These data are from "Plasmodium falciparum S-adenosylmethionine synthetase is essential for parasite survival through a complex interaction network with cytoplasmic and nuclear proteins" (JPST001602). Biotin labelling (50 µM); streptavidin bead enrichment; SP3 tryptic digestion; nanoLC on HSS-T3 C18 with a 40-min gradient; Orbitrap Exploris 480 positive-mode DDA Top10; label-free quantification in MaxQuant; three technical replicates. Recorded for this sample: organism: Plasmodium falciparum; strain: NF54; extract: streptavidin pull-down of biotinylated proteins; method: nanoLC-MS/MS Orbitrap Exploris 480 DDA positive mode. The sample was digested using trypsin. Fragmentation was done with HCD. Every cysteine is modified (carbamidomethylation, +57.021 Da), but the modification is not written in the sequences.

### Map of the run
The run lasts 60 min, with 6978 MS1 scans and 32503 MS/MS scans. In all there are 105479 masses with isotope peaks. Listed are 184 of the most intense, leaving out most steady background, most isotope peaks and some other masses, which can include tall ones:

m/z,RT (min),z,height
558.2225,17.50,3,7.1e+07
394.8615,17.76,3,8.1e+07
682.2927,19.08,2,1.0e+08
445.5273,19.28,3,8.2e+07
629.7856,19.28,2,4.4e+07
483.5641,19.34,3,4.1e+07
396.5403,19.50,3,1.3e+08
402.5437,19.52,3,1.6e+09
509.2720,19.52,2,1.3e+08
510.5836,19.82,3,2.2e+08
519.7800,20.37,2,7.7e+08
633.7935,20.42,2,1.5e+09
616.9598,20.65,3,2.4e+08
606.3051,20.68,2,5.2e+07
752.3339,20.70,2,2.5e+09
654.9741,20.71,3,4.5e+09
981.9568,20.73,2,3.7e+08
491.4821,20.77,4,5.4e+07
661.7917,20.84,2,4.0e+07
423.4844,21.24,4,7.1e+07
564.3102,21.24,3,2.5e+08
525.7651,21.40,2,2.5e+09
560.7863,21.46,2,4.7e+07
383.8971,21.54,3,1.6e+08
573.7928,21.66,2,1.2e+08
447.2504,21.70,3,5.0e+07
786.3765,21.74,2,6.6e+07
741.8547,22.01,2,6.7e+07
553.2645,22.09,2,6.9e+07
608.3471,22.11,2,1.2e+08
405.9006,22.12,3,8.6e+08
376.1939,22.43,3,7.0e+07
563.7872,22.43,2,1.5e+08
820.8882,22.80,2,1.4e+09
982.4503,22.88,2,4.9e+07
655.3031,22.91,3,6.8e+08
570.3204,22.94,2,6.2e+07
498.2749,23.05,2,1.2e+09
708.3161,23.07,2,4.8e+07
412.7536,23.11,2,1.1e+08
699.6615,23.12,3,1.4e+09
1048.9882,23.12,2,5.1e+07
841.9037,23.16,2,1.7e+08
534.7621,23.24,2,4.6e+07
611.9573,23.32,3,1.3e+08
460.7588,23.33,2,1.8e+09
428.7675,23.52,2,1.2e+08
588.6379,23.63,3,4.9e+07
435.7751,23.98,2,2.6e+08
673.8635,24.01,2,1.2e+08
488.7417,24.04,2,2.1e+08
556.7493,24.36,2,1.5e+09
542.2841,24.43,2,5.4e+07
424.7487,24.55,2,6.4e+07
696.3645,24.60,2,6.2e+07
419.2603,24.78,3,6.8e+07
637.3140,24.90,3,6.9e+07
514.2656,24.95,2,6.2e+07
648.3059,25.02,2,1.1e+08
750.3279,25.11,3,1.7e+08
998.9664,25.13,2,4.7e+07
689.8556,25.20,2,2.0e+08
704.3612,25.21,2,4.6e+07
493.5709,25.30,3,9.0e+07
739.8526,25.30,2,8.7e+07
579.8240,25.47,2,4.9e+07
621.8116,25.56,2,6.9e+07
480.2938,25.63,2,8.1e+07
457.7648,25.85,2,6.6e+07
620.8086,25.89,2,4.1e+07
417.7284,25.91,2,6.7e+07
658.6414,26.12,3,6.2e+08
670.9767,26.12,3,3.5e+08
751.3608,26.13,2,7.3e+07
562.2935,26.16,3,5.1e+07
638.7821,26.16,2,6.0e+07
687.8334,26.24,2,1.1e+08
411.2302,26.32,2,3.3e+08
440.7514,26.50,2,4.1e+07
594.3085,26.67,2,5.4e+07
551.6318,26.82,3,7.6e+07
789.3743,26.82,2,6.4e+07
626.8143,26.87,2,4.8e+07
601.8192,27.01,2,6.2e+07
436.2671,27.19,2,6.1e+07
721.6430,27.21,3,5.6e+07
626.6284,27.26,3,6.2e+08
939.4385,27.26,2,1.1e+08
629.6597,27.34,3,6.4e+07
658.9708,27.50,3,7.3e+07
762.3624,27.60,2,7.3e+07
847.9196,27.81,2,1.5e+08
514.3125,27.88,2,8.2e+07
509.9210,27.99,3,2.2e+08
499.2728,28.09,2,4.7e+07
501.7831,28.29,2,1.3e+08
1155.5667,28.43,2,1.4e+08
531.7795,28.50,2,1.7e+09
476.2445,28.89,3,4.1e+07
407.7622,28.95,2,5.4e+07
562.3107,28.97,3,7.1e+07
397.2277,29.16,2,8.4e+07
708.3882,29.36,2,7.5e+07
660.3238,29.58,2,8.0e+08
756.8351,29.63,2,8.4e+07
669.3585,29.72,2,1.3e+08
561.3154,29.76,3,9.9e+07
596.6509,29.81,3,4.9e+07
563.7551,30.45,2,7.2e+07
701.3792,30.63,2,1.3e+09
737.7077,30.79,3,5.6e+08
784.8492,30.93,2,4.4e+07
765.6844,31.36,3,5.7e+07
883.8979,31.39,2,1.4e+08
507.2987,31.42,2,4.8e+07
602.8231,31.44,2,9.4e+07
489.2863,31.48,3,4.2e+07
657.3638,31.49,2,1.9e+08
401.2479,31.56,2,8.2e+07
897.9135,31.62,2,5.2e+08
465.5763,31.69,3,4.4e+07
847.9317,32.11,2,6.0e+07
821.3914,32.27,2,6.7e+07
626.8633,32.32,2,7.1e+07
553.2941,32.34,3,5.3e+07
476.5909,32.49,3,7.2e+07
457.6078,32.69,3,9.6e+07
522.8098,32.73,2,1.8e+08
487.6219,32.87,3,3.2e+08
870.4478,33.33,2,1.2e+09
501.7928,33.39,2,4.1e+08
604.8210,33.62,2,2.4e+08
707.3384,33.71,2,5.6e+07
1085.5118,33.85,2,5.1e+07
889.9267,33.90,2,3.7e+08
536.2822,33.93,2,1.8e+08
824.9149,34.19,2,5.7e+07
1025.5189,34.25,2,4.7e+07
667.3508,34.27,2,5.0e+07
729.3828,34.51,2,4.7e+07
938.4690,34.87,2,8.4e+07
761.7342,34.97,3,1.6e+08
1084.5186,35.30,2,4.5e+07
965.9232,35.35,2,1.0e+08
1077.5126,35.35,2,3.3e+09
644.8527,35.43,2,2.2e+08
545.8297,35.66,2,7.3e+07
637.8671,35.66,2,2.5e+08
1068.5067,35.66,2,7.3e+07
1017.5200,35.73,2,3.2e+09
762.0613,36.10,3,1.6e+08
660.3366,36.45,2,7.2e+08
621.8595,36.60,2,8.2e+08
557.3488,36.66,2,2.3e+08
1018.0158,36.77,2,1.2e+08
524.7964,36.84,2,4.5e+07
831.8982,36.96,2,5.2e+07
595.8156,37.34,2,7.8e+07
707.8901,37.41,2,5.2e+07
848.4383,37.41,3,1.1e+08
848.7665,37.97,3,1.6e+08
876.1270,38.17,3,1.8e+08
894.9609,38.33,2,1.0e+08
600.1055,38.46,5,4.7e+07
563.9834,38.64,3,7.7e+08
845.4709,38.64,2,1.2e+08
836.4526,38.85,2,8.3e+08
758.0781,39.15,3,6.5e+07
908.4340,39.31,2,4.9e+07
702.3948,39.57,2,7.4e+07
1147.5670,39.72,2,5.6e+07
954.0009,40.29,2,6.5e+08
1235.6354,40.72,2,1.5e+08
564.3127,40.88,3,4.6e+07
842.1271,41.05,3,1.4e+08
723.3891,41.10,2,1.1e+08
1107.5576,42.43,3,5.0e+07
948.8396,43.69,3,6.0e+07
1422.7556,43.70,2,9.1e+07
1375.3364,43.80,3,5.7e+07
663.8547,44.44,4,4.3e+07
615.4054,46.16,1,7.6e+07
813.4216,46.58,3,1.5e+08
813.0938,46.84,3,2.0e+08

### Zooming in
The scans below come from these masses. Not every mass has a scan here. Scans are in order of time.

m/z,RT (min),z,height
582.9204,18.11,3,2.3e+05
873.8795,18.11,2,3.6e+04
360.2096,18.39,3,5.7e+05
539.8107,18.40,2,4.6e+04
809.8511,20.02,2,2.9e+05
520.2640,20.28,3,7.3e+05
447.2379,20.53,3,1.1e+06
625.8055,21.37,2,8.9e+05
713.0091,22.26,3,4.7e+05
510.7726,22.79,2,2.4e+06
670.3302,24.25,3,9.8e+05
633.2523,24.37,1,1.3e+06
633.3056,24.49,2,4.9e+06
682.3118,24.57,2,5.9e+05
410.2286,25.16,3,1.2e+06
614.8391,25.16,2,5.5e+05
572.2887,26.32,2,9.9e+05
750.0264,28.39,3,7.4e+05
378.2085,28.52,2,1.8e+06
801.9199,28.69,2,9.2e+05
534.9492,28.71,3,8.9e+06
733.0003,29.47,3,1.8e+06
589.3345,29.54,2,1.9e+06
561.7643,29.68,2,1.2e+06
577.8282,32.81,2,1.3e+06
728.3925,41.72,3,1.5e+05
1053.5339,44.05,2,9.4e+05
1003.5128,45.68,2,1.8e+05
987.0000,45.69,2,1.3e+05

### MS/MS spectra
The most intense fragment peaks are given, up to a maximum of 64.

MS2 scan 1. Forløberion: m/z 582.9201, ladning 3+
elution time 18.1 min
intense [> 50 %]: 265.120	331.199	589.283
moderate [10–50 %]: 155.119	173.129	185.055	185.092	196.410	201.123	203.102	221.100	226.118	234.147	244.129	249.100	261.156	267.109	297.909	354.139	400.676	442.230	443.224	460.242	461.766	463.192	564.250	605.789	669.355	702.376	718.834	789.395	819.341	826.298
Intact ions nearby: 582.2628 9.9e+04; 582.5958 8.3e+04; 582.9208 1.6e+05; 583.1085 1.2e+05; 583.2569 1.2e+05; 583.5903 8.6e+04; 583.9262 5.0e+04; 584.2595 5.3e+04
Proposed sequence: EHSPYDDNSLEEPSK 0.99
Annotated peaks: int SL-CO at 173.13, int SP at 185.09, int SL at 201.12, y2 at 234.15, b2-H2O at 249.10, b2 at 267.11, y3 at 331.20, b3 at 354.14, y4-H2O at 442.23, y8-H2O(2+) at 443.22, y4 at 460.24, y5 at 589.28, y6 at 702.38, y7 at 789.40, b7-H2O at 826.30

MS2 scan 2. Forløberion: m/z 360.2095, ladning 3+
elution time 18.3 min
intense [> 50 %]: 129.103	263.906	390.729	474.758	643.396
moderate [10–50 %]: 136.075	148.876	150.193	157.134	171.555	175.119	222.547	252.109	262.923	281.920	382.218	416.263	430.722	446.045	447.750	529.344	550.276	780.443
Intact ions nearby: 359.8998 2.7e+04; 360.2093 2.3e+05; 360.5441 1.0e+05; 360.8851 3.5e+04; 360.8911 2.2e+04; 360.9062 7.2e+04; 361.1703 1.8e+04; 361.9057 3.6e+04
Proposed sequence: LANHNLQLR 0.99
Annotated peaks: a2 at 157.13, y1 at 175.12, int NH at 252.11, y6-NH3(2+) at 382.22, y6(2+) at 390.73, y3 at 416.26, y7(2+) at 447.75, y8-NH3(2+) at 474.76, y4 at 529.34, b5 at 550.28, y5 at 643.40, y6 at 780.44

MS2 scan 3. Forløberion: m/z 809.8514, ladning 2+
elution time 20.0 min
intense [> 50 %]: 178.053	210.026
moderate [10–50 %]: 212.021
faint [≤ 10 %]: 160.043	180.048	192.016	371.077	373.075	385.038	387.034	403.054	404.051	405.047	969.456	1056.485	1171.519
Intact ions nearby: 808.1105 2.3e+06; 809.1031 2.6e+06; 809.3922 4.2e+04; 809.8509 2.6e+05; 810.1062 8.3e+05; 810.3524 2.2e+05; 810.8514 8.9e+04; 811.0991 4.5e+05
Proposed sequence: LSSCDSSTQDDYLK 0.60
Annotated peaks: y8 at 969.46, y9 at 1056.49, y10 at 1171.52

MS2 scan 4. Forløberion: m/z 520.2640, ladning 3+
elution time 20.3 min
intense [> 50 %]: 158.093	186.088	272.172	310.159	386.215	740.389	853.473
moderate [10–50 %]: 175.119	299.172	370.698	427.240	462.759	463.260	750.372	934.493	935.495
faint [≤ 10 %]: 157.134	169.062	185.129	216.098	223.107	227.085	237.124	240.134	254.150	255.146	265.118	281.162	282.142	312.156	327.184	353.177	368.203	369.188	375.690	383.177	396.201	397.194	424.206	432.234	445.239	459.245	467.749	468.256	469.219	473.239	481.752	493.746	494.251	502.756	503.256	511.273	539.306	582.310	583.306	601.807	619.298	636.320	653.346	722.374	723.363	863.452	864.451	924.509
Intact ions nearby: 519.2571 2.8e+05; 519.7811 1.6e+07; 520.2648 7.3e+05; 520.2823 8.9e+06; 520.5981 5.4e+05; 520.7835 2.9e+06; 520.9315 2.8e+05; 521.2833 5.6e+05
Proposed sequence: NEIDKLNNDINEK 0.60
Annotated peaks: a2 at 216.10, y10(2+) at 601.81

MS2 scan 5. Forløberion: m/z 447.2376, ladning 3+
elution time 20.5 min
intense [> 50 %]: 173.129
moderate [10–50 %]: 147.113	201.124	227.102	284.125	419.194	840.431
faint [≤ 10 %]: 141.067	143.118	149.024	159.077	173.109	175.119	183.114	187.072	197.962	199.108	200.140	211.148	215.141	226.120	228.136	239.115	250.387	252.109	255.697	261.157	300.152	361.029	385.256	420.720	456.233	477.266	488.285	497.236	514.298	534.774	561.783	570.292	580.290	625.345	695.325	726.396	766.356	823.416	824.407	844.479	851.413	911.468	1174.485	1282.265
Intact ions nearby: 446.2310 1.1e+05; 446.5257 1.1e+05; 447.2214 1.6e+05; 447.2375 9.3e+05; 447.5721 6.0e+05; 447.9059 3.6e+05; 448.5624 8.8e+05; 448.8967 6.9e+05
Proposed sequence: SIADINTHNLNK 0.99
Annotated peaks: y1 at 147.11, int AD-CO at 159.08, a2 at 173.13, b2-H2O at 183.11, int AD at 187.07, int IN-CO at 200.14, b2 at 201.12, int IN at 228.14, int TH at 239.12, int HN at 252.11, y2 at 261.16, y7(2+) at 420.72, y8(2+) at 477.27, y4 at 488.29, y9(2+) at 534.77, y10-NH3(2+) at 561.78, y10(2+) at 570.29, y5 at 625.35, y6 at 726.40, y7-NH3 at 823.42, y7 at 840.43

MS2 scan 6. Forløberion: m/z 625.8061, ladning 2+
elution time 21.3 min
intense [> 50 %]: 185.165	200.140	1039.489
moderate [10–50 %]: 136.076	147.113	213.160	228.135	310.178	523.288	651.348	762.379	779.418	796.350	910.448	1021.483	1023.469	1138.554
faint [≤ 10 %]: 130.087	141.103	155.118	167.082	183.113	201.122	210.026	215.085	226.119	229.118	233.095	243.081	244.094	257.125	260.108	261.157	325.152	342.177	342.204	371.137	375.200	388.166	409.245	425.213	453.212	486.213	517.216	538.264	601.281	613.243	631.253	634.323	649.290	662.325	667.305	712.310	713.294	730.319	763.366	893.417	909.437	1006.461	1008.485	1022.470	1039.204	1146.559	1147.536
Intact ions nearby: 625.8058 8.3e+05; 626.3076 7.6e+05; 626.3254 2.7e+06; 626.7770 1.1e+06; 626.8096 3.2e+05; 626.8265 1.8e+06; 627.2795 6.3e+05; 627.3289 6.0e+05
Proposed sequence: NINIEEYNNK 0.99
Annotated peaks: y1-NH3 at 130.09, immonium Y at 136.08, y1 at 147.11, a2 at 200.14, b2 at 228.14, y2 at 261.16, b3-NH3 at 325.15, b3 at 342.18, y3 at 375.20, y4 at 538.26, y5-H2O at 649.29, y5 at 667.31, y6 at 796.35, y7 at 909.44, y8-NH3 at 1006.46, y8 at 1023.47
Looks chimeric with: IVEMQQNVYK [z=2] - b2 at 213.16, y2 at 310.18, b3 at 342.20, y3 at 409.25, y4 at 523.29, y5 at 651.35, y7 at 910.45, y8 at 1039.49, y9 at 1138.55

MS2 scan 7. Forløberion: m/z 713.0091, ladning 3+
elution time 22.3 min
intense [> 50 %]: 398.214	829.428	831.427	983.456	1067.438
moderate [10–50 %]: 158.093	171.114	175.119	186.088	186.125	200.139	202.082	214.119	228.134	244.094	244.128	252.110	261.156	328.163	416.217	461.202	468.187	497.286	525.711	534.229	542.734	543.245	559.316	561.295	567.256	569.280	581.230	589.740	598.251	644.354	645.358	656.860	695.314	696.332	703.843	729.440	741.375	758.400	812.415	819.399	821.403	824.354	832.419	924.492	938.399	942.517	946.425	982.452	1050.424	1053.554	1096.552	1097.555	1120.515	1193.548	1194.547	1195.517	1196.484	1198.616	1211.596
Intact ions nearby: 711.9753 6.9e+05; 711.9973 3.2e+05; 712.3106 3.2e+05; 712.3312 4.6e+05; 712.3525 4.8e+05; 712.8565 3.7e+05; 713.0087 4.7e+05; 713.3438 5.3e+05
Proposed sequence: NSEHVQENEQLANFVHNK 0.99
Annotated peaks: int AN-CO at 158.09, int AN at 186.09, int VQ-CO at 200.14, b2 at 202.08, int VQ at 228.13, int EN at 244.09, y2-NH3 at 244.13, int HN at 252.11, y2 at 261.16, y3 at 398.21, b4 at 468.19, y4 at 497.29, b9-NH3(2+) at 525.71, b9(2+) at 534.23, b5 at 567.26, b10-NH3(2+) at 589.74, b10(2+) at 598.25, y5 at 644.35, b6 at 695.31, y6-NH3 at 741.38, y6 at 758.40, y7-NH3 at 812.42, b7 at 824.35, y7 at 829.43, b8 at 938.40, y8 at 942.52, b9-NH3 at 1050.42, y9-NH3 at 1053.55, b9 at 1067.44, b10 at 1195.52

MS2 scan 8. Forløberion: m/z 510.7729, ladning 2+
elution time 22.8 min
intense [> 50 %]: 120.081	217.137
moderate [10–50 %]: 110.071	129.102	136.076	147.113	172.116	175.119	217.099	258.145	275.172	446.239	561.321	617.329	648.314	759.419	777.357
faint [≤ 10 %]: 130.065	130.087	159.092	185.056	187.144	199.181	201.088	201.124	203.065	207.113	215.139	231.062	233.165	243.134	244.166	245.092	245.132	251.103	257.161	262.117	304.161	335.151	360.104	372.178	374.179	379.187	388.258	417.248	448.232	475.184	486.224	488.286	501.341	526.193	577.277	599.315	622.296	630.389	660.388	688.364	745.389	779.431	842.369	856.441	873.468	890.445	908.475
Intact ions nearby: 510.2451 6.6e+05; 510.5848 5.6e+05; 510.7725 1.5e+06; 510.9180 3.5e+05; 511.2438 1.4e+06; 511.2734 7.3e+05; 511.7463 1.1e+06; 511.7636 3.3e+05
Proposed sequence: FNEELIQK 0.99
Annotated peaks: immonium F at 120.08, y1-H2O at 129.10, y1-NH3 at 130.09, y1 at 147.11, b2-NH3 at 245.09, y2-H2O at 257.16, y2-NH3 at 258.15, b2 at 262.12, y2 at 275.17, int EEL at 372.18, y3 at 388.26, y4 at 501.34, y5 at 630.39, y6 at 759.42, y7-NH3 at 856.44, y7 at 873.47
Looks chimeric with: MIEAMGVDR [z=2] - y1 at 175.12, b2 at 245.13, y4 at 446.24, y5 at 577.28, y6 at 648.31, y7 at 777.36, y8 at 890.45

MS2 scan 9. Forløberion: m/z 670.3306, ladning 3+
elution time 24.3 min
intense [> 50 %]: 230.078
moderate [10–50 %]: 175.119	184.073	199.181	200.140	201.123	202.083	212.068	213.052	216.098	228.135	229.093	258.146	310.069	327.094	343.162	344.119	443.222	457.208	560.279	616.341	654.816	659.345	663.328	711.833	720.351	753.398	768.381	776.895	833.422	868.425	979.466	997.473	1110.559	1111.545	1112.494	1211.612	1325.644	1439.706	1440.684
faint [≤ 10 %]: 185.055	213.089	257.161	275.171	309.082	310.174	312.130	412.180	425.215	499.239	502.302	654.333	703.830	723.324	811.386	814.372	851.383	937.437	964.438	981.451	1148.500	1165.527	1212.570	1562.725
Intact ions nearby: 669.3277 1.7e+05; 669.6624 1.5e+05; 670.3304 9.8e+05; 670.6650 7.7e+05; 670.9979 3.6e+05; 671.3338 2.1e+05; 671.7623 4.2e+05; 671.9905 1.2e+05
Proposed sequence: NDNIINNTIEDHNNLQK 0.99
Annotated peaks: int NI-CO at 200.14, a2 at 202.08, b2-H2O at 212.07, b2-NH3 at 213.05, int NT at 216.10, int NI at 228.14, int NN at 229.09, b2 at 230.08, y2-H2O at 257.16, y2-NH3 at 258.15, y2 at 275.17, b3-NH3 at 327.09, int DNI at 343.16, b3 at 344.12, b4 at 457.21, y8(2+) at 499.24, y4 at 502.30, y5 at 616.34, y11-H2O(2+) at 654.33, y11-NH3(2+) at 654.82, y11(2+) at 663.33, y12-NH3(2+) at 711.83, y12(2+) at 720.35, y6 at 753.40, y13-NH3(2+) at 768.38, y13(2+) at 776.90, y14(2+) at 833.42, y7 at 868.43, y8-H2O at 979.47, y8 at 997.47, y9 at 1110.56, y10 at 1211.61, y11 at 1325.64, y12 at 1439.71

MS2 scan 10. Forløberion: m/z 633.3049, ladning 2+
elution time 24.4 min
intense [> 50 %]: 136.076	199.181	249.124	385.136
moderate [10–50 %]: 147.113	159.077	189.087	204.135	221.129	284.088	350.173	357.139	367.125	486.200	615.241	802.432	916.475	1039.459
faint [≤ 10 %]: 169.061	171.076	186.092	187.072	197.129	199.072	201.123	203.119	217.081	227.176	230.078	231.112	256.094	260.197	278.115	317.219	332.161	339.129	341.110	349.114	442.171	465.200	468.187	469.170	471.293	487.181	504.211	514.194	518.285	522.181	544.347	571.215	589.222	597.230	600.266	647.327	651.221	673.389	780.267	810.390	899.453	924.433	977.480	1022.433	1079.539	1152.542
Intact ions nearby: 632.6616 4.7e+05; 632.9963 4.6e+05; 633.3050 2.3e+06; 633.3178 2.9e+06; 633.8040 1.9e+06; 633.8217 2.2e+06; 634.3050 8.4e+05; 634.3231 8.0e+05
Proposed sequence: DAYNEENLLGK 0.99
Annotated peaks: immonium Y at 136.08, y1 at 147.11, a2 at 159.08, b2-H2O at 169.06, b2 at 187.07, y2 at 204.14, y3 at 317.22, int NEEN at 487.18, y5 at 544.35, y6 at 673.39, y7 at 802.43, y8-NH3 at 899.45, y8 at 916.48, y9 at 1079.54

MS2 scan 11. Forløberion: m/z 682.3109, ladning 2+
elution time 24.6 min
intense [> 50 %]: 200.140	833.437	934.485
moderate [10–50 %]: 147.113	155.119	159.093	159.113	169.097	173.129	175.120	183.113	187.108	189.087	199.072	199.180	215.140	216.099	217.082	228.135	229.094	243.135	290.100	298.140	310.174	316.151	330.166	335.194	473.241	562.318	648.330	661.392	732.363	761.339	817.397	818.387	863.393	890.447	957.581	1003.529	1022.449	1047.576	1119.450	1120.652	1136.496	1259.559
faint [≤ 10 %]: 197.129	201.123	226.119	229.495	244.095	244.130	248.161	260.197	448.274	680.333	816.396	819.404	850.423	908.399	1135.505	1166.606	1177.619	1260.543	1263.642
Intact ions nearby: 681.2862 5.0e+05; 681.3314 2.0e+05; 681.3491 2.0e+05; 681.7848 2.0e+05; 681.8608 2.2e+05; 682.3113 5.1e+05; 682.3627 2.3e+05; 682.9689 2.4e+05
Proposed sequence: NINNFCQYYK 0.99
Annotated peaks: y1 at 147.11, a2 at 200.14, b2 at 228.14, y2 at 310.17, y3 at 473.24, y5 at 761.34, y6 at 908.40, y7 at 1022.45, y8-NH3 at 1119.45, y8 at 1136.50
Looks chimeric with: VSELTGDVNLSTK [z=2] - b2 at 187.11, y2 at 248.16, b3 at 316.15, y3 at 335.19, y5 at 562.32, y6 at 661.39, y8 at 833.44, y9 at 934.49, y10 at 1047.58, y12 at 1263.64

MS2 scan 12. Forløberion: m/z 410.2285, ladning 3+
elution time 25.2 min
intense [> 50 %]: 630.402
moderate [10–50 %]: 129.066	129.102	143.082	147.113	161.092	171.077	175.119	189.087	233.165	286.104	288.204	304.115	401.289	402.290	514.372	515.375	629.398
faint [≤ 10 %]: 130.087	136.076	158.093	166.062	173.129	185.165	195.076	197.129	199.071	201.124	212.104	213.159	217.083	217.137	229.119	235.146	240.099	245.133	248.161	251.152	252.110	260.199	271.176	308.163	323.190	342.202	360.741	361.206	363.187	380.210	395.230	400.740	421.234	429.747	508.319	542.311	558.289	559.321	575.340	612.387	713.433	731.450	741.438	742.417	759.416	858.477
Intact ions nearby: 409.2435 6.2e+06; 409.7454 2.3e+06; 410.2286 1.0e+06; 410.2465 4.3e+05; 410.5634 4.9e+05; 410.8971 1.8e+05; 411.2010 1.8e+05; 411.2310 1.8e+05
Proposed sequence: EQIVNHLFTK 0.90
Annotated peaks: y1-H2O at 129.10, y1-NH3 at 130.09, y1 at 147.11, b2-H2O at 240.10, y2 at 248.16, y5(2+) at 323.19, y6(2+) at 380.21, y3 at 395.23, y7-NH3(2+) at 421.23, y7(2+) at 429.75, y4 at 508.32, y6 at 759.42, y7 at 858.48
Looks chimeric with: STDLILR [z=2] - y1 at 175.12, b2 at 189.09, y2 at 288.20, b3 at 304.12, y3 at 401.29, y4 at 514.37, y5 at 629.40

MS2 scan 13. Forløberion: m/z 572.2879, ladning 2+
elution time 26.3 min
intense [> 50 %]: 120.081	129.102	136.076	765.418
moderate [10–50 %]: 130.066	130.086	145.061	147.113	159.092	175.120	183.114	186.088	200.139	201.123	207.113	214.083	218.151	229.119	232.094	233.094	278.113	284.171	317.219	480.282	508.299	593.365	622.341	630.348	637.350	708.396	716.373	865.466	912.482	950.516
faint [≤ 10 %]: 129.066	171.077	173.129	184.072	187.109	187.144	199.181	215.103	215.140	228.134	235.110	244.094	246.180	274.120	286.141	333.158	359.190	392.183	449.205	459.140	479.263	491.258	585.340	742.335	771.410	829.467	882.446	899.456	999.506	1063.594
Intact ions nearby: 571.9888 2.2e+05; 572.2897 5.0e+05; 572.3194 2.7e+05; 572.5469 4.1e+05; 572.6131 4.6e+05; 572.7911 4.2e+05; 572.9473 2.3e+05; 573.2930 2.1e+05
Proposed sequence: SGSFGDIYVAK 0.99
Annotated peaks: immonium F at 120.08, y1-H2O at 129.10, y1-NH3 at 130.09, immonium Y at 136.08, b2 at 145.06, y1 at 147.11, y2-H2O at 200.14, y2-NH3 at 201.12, int SF-CO at 207.11, b3-H2O at 214.08, y2 at 218.15, int DI at 229.12, b3 at 232.09, int SF at 235.11, int GDI at 286.14, y3 at 317.22, int DIY at 392.18, int GDIY at 449.21, y4 at 480.28, y9-H2O(2+) at 491.26, y5 at 593.37, y6 at 708.40, y7 at 765.42, y8 at 912.48, y9 at 999.51

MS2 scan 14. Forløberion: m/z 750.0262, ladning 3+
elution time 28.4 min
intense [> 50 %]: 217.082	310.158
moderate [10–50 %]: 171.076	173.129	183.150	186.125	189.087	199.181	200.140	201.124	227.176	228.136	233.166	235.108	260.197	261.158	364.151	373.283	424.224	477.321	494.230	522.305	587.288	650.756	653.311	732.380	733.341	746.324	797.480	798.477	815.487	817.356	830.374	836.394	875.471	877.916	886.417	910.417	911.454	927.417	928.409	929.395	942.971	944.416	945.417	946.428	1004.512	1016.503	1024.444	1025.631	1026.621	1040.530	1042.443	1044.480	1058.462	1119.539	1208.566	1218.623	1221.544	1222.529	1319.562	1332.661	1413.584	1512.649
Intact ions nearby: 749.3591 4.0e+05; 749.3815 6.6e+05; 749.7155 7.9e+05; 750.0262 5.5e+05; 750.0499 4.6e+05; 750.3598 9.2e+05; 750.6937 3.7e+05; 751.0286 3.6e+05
Proposed sequence: TDFITNSHNVDECENVILK 0.99
Annotated peaks: a2 at 189.09, b2 at 217.08, y2 at 260.20, b3 at 364.15, y3 at 373.28, y7 at 875.47, y15-NH3(2+) at 877.92, y15(2+) at 886.42, b16-H2O(2+) at 929.40, y16(2+) at 942.97, y8 at 1004.51, y17(2+) at 1016.50, y9 at 1119.54, y10 at 1218.62, y11 at 1332.66
Looks chimeric with: ILLHPGPSPLYNNNEYYNK [z=3] - b2 at 227.18, y2 at 261.16, y3 at 424.22, b4 at 477.32, y4 at 587.29, b8 at 815.49, y6 at 830.37, y7 at 944.42, y8 at 1058.46

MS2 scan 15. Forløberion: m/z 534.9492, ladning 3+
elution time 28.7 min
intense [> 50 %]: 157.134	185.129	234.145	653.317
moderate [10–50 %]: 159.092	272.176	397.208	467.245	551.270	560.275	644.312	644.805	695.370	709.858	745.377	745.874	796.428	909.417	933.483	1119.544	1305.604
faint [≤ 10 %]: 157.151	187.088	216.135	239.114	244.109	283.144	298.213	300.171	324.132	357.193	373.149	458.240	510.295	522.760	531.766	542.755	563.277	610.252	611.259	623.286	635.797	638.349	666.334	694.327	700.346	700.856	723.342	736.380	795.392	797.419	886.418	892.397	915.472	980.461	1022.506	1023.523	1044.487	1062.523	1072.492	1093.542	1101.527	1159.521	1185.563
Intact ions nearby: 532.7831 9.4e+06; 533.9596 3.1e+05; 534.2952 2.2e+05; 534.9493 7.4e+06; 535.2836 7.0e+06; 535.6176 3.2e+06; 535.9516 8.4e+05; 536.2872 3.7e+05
Proposed sequence: LALWGEHTGQLYSK 0.99
Annotated peaks: a2 at 157.13, immonium W at 159.09, b2 at 185.13, y2-H2O at 216.14, y2 at 234.15, int HT at 239.11, int WG at 244.11, int LW-CO at 272.18, b3 at 298.21, int LW at 300.17, int GEH at 324.13, int LWG at 357.19, int WGE at 373.15, y3 at 397.21, y8-H2O(2+) at 458.24, y8(2+) at 467.25, y4 at 510.30, y9-H2O(2+) at 522.76, y9(2+) at 531.77, y10-H2O(2+) at 551.27, y10(2+) at 560.28, y5 at 638.35, y11-H2O(2+) at 644.31, y11-NH3(2+) at 644.81, y11(2+) at 653.32, y6 at 695.37, y12-H2O(2+) at 700.86, y12(2+) at 709.86, y13(2+) at 745.38, y13(2+)+i at 745.87, y7 at 796.43, y8-H2O at 915.47, y8 at 933.48, y9 at 1062.52, b10 at 1093.54, y10-H2O at 1101.53, y10 at 1119.54

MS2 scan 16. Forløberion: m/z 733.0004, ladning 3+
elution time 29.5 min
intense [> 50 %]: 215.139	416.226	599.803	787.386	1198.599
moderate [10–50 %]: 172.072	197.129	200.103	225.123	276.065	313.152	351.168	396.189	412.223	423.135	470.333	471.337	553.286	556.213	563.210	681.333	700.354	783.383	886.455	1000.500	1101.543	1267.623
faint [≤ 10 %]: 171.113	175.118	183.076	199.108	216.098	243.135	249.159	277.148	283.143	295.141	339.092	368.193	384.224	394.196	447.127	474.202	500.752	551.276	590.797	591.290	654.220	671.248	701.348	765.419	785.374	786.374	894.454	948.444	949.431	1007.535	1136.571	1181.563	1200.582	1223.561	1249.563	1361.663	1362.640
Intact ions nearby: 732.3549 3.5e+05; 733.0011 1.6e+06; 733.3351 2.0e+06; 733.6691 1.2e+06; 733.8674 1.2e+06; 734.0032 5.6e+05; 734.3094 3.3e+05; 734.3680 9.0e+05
Proposed sequence: ELGNCDFYPTNVSFHPSGR 0.99
Annotated peaks: int LG at 171.11, int GN at 172.07, y1 at 175.12, int PT at 199.11, y4-NH3(2+) at 200.10, a2 at 215.14, int TN at 216.10, b2-H2O at 225.12, b2 at 243.14, int CD at 276.07, y5(2+) at 277.15, int PTN-H2O at 295.14, int PTN at 313.15, y7(2+) at 394.20, b4-H2O at 396.19, int PTNV at 412.22, y4 at 416.23, int CDF at 423.14, int GNCD at 447.13, y9(2+) at 500.75, y10(2+) at 551.28, y5 at 553.29, y11-H2O(2+) at 590.80, y11-NH3(2+) at 591.29, y11(2+) at 599.80, b6-H2O at 671.25, y12(2+) at 681.33, y6 at 700.35, y7 at 787.39, y8 at 886.46, y9 at 1000.50, y10 at 1101.54, y11-NH3 at 1181.56, y11 at 1198.60, y12 at 1361.66

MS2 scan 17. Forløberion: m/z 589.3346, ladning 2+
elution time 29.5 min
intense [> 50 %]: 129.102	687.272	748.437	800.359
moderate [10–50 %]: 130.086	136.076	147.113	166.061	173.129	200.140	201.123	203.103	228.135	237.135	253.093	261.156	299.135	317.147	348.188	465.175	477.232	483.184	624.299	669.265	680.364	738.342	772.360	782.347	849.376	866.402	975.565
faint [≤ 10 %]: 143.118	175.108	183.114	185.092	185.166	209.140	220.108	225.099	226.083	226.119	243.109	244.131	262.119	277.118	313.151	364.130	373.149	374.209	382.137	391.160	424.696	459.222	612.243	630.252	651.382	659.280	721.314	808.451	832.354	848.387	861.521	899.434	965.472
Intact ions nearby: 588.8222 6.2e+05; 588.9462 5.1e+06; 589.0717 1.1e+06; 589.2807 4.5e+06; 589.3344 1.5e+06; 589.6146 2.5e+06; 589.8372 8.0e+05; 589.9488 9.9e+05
Proposed sequence: TTNIPYIISR 0.90
Annotated peaks: immonium Y at 136.08, a2 at 175.11, b2-H2O at 185.09, b2 at 203.10, b3-H2O at 299.14, b3 at 317.15, y5 at 651.38, y6 at 748.44, y7 at 861.52, y8 at 975.57
Looks chimeric with: HDETFGLVQNFESNK [z=3] - y1 at 147.11, b2 at 253.09, y2 at 261.16, y3 at 348.19, b3 at 382.14, y4 at 477.23, b4 at 483.18, y5 at 624.30, b5 at 630.25, b6 at 687.27, y6 at 738.34, b7 at 800.36, y7 at 866.40, b8 at 899.43, y8 at 965.47

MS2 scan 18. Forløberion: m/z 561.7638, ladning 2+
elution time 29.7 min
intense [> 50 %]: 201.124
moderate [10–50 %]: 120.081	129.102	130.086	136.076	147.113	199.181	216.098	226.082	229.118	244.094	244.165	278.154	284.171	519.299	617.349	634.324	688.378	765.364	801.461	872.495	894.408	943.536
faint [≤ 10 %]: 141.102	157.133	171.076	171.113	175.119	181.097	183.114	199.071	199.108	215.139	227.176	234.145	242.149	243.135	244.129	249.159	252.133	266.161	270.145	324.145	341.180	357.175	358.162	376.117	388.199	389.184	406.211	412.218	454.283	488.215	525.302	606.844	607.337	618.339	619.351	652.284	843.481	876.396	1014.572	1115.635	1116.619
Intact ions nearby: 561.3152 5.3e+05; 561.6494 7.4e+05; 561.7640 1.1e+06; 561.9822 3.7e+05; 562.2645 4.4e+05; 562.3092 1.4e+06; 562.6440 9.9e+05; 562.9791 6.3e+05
Proposed sequence: DLEMDLQMK 0.99
Annotated peaks: y1-H2O at 129.10, y1-NH3 at 130.09, y1 at 147.11, a2 at 201.12, b2 at 229.12, y2 at 278.15, int DLQ at 357.18, b3 at 358.16, int EMD at 376.12, y3-H2O at 388.20, y3-NH3 at 389.18, y3 at 406.21, int MDLQ at 488.22, y4 at 519.30, y5 at 634.32, y6 at 765.36, y7-H2O at 876.40, y7 at 894.41
Looks chimeric with: IINEPTAAAIAYGLHK [z=3] - b2 at 227.18, y2 at 284.17, y6 at 688.38, y7 at 801.46, y8 at 872.50, y9 at 943.54, y10 at 1014.57

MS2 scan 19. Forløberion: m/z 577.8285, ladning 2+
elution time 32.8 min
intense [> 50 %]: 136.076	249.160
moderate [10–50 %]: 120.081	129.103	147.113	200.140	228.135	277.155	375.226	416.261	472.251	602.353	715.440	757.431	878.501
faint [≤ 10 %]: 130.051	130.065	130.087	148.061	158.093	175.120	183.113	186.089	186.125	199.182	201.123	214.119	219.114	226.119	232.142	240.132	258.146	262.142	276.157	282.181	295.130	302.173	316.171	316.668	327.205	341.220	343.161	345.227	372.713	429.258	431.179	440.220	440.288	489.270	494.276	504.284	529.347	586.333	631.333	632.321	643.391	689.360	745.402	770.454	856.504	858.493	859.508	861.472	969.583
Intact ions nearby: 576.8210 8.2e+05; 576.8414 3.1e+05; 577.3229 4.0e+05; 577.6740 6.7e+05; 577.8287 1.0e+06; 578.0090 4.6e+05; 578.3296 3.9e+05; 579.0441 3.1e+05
Proposed sequence: YIYLLNVEK 0.99
Annotated peaks: y1-H2O at 129.10, y1-NH3 at 130.09, immonium Y at 136.08, y1 at 147.11, int NV-CO at 186.13, int LN-CO at 200.14, int NV at 214.12, int LN at 228.14, a2 at 249.16, y2-H2O at 258.15, y2 at 276.16, b2 at 277.16, int LNV at 327.21, int LLN at 341.22, int NVE at 343.16, y3 at 375.23, b3 at 440.22, int LLNV at 440.29, y4 at 489.27, int YLLN at 504.28, y5 at 602.35, y6 at 715.44, y7 at 878.50
Looks chimeric with: QGVVQHLLVNNLAIGR [z=3] - y1 at 175.12, b2 at 186.09, y2 at 232.14, y3 at 345.23, y4 at 416.26, y5 at 529.35, y6 at 643.39, y7 at 757.43, y8 at 856.50, y9 at 969.58

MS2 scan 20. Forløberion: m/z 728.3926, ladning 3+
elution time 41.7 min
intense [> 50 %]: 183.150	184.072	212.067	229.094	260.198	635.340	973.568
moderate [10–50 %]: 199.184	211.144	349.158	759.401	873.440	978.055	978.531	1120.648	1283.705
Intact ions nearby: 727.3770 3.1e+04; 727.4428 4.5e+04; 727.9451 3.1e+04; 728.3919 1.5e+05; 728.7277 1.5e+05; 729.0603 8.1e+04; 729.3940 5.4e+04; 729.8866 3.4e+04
Proposed sequence: NNPILNFSYFPIKPYDIK 0.90
Annotated peaks: int PI-CO at 183.15, int PI at 211.14, b2-NH3 at 212.07, b2 at 229.09, y2 at 260.20, y5 at 635.34, y12(2+) at 759.40, y8 at 973.57, y16(2+) at 978.06, y9 at 1120.65, y10 at 1283.71

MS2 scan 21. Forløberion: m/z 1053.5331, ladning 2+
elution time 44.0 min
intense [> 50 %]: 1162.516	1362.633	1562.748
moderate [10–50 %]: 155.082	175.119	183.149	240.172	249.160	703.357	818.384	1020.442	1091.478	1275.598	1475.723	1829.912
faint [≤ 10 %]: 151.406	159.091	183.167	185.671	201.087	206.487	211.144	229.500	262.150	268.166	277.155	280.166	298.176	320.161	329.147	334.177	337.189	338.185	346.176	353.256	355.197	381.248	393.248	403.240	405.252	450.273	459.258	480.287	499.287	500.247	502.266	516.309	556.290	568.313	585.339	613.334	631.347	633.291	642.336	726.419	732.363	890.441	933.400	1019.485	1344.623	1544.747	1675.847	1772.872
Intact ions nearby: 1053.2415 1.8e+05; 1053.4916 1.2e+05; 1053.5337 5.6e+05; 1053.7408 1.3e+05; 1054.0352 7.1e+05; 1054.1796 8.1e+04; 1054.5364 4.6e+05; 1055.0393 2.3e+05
Proposed sequence: YLGPISISIAASDDFAFYR 0.99
Annotated peaks: int GP at 155.08, y1 at 175.12, int PI-CO at 183.15, int PI at 211.14, a2 at 249.16, int LGP at 268.17, b2 at 277.16, int PIS-H2O at 280.17, int PIS at 298.18, b3 at 334.18, y2 at 338.19, int GPIS at 355.20, int LGPI at 381.25, y4 at 556.29, b6-H2O at 613.33, b6 at 631.35, y5 at 703.36, b7-H2O at 726.42, y6 at 818.38, y8 at 1020.44, y9 at 1091.48, y10 at 1162.52, y11 at 1275.60, y12-H2O at 1344.62, y12 at 1362.63, y13 at 1475.72, y14-H2O at 1544.75, y14 at 1562.75, y15 at 1675.85, y16 at 1772.87, y17 at 1829.91

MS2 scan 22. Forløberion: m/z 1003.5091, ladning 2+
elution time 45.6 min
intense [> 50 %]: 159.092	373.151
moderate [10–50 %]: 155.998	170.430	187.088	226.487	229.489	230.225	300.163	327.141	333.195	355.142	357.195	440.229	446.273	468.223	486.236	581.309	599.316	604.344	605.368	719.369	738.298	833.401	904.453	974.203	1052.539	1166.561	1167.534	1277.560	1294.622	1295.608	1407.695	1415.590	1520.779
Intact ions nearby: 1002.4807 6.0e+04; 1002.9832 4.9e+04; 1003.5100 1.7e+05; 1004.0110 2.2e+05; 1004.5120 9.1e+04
Proposed sequence: EGWILIQDFANDGTLWK 0.99
Annotated peaks: immonium W at 159.09, y2 at 333.20, b3-H2O at 355.14, int GWI at 357.20, b3 at 373.15, y3 at 446.27, b4-H2O at 468.22, b4 at 486.24, b5-H2O at 581.31, b5 at 599.32, y5 at 604.34, y6 at 719.37, y7 at 833.40, y8 at 904.45, y10 at 1166.56, y11-NH3 at 1277.56, y11 at 1294.62, y12 at 1407.70, y13 at 1520.78

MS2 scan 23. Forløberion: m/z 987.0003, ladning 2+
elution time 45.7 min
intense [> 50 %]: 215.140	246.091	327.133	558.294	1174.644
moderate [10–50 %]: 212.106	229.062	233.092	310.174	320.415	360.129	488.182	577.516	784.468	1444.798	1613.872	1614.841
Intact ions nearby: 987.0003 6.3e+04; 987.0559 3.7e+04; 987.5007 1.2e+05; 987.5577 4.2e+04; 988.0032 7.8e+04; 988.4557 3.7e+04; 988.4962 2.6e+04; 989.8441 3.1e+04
Proposed sequence: MNNPNDIYNILITFYK 0.90
Annotated peaks: int NP at 212.11, int IT at 215.14, b2-NH3 at 229.06, b2 at 246.09, y2 at 310.17, int PND at 327.13, b3 at 360.13, y4 at 558.29, y6 at 784.47, y9 at 1174.64, y13 at 1613.87

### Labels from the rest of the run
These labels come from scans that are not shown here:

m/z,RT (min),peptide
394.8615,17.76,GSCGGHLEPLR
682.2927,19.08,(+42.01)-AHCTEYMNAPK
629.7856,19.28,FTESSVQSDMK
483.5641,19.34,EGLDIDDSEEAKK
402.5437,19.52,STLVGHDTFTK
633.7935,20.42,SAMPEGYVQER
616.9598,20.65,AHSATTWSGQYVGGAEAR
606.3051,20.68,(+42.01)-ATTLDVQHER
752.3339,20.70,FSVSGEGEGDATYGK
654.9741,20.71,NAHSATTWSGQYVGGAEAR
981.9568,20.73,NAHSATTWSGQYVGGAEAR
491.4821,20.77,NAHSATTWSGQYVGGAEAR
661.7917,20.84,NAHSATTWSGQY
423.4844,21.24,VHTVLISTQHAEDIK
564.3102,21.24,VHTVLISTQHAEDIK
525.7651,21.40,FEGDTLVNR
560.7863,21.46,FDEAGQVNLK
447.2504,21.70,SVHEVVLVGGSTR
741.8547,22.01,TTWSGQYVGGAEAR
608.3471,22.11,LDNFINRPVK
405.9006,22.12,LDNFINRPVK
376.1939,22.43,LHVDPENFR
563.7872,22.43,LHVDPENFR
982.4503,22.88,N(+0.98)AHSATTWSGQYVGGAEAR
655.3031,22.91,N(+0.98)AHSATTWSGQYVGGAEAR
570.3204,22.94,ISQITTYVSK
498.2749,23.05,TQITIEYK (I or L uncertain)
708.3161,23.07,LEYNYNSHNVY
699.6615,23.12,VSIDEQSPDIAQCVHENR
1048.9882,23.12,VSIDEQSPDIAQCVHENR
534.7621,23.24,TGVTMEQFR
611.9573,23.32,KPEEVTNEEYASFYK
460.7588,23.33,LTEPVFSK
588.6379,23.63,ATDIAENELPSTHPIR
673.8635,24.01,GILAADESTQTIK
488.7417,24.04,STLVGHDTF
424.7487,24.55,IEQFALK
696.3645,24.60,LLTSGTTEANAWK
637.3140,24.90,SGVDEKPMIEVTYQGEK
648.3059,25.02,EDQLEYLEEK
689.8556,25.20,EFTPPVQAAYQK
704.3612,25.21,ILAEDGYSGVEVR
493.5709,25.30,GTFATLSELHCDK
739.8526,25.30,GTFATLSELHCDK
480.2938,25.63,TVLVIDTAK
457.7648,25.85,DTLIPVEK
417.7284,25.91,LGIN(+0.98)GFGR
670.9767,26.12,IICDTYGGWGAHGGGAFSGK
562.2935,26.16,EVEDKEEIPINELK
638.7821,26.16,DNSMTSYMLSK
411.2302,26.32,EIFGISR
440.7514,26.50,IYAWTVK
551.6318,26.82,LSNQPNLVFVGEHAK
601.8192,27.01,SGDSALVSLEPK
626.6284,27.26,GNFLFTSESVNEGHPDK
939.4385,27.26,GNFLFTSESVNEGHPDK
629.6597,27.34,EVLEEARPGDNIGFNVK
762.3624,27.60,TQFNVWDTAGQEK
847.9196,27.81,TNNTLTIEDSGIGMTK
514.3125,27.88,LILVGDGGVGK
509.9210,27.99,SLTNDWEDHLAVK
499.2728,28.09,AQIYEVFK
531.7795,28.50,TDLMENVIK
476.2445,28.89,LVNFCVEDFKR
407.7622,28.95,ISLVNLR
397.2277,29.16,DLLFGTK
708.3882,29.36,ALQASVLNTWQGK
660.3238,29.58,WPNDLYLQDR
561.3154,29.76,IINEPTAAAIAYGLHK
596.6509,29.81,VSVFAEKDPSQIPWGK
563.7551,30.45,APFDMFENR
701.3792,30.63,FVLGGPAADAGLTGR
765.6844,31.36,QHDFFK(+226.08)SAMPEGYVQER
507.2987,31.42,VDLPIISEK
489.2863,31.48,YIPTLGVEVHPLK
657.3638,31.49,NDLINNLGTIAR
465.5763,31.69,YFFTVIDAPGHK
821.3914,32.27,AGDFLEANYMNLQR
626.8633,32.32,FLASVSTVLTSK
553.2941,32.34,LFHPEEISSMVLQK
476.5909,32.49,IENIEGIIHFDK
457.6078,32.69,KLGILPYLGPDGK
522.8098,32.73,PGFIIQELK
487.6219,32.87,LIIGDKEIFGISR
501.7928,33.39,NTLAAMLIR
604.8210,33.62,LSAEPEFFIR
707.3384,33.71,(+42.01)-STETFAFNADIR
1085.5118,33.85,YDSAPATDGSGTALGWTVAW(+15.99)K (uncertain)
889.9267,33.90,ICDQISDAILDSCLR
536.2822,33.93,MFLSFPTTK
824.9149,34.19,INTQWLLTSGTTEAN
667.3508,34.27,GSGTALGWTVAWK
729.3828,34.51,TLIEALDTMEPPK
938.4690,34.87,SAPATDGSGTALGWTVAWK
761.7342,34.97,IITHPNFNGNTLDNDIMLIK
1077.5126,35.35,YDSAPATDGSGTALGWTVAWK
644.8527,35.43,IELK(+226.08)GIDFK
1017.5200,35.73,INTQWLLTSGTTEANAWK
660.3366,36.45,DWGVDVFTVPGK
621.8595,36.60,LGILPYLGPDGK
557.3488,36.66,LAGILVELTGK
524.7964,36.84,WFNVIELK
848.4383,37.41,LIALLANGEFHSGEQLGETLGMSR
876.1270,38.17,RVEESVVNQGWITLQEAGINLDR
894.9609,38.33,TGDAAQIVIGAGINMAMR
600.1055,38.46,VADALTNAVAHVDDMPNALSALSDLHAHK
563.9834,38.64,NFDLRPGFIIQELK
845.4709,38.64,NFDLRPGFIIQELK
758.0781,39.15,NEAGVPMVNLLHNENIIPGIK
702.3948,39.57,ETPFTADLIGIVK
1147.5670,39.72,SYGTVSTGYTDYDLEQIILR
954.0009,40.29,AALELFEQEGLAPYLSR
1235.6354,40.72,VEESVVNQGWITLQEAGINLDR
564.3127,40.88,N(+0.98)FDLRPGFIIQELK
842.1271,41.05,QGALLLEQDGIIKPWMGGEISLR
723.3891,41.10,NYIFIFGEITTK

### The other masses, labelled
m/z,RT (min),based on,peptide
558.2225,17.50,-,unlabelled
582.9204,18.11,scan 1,EHSPYDDNSLEEPSK
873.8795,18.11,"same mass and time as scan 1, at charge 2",EHSPYDDNSLEEPSK
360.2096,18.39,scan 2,LANHNLQLR
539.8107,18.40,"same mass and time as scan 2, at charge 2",LANHNLQLR
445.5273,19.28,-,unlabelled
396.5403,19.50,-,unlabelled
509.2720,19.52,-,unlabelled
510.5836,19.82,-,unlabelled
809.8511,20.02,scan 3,LSSCDSSTQDDYLK (uncertain)
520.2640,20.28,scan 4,NEIDKLNNDINEK (uncertain)
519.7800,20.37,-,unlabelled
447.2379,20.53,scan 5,SIADINTHNLNK
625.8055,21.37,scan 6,NINIEEYNNK
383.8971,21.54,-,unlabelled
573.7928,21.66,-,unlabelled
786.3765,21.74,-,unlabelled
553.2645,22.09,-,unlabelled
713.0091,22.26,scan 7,NSEHVQENEQLANFVHNK
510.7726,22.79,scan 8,FNEELIQK
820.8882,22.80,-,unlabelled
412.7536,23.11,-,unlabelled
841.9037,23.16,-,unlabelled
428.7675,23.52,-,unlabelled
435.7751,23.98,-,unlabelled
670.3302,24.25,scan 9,NDNIINNTIEDHNNLQK
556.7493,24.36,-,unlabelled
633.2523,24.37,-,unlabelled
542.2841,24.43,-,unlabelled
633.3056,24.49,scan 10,DAYNEENLLGK
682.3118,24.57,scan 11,NINNFCQYYK
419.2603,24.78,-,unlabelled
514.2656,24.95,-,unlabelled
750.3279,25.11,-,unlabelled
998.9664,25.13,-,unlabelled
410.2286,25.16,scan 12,EQIVNHLFTK
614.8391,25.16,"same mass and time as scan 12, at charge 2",EQIVNHLFTK
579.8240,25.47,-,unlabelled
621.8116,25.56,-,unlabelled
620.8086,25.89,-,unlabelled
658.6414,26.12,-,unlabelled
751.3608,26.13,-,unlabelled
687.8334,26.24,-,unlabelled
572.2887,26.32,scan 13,SGSFGDIYVAK
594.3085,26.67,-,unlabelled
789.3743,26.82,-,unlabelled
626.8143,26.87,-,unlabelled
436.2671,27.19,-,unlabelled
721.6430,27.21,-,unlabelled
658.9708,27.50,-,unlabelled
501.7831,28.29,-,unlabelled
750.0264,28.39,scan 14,TDFITNSHNVDECENVILK
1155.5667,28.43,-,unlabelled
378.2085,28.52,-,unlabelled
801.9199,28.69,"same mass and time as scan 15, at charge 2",LALWGEHTGQLYSK
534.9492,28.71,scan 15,LALWGEHTGQLYSK
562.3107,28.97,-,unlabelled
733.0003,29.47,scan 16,ELGNCDFYPTNVSFHPSGR
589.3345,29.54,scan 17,TTNIPYIISR
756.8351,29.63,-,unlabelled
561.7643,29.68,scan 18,DLEMDLQMK
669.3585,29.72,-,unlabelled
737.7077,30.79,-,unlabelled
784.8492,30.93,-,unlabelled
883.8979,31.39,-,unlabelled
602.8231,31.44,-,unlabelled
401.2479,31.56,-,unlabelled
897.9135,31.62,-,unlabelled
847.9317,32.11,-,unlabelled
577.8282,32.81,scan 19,YIYLLNVEK
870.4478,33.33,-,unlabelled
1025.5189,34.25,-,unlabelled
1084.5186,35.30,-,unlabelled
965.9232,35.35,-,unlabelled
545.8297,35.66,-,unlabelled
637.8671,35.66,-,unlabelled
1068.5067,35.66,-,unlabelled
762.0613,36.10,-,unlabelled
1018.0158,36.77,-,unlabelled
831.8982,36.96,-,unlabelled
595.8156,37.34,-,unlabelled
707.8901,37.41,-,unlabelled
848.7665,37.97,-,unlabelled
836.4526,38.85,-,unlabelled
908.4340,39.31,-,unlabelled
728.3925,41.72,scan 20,NNPILNFSYFPIKPYDIK
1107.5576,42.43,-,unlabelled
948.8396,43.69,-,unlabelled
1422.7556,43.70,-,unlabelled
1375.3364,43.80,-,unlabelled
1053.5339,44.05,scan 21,YLGPISISIAASDDFAFYR
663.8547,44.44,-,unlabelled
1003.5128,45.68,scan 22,EGWILIQDFANDGTLWK
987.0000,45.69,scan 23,MNNPNDIYNILITFYK
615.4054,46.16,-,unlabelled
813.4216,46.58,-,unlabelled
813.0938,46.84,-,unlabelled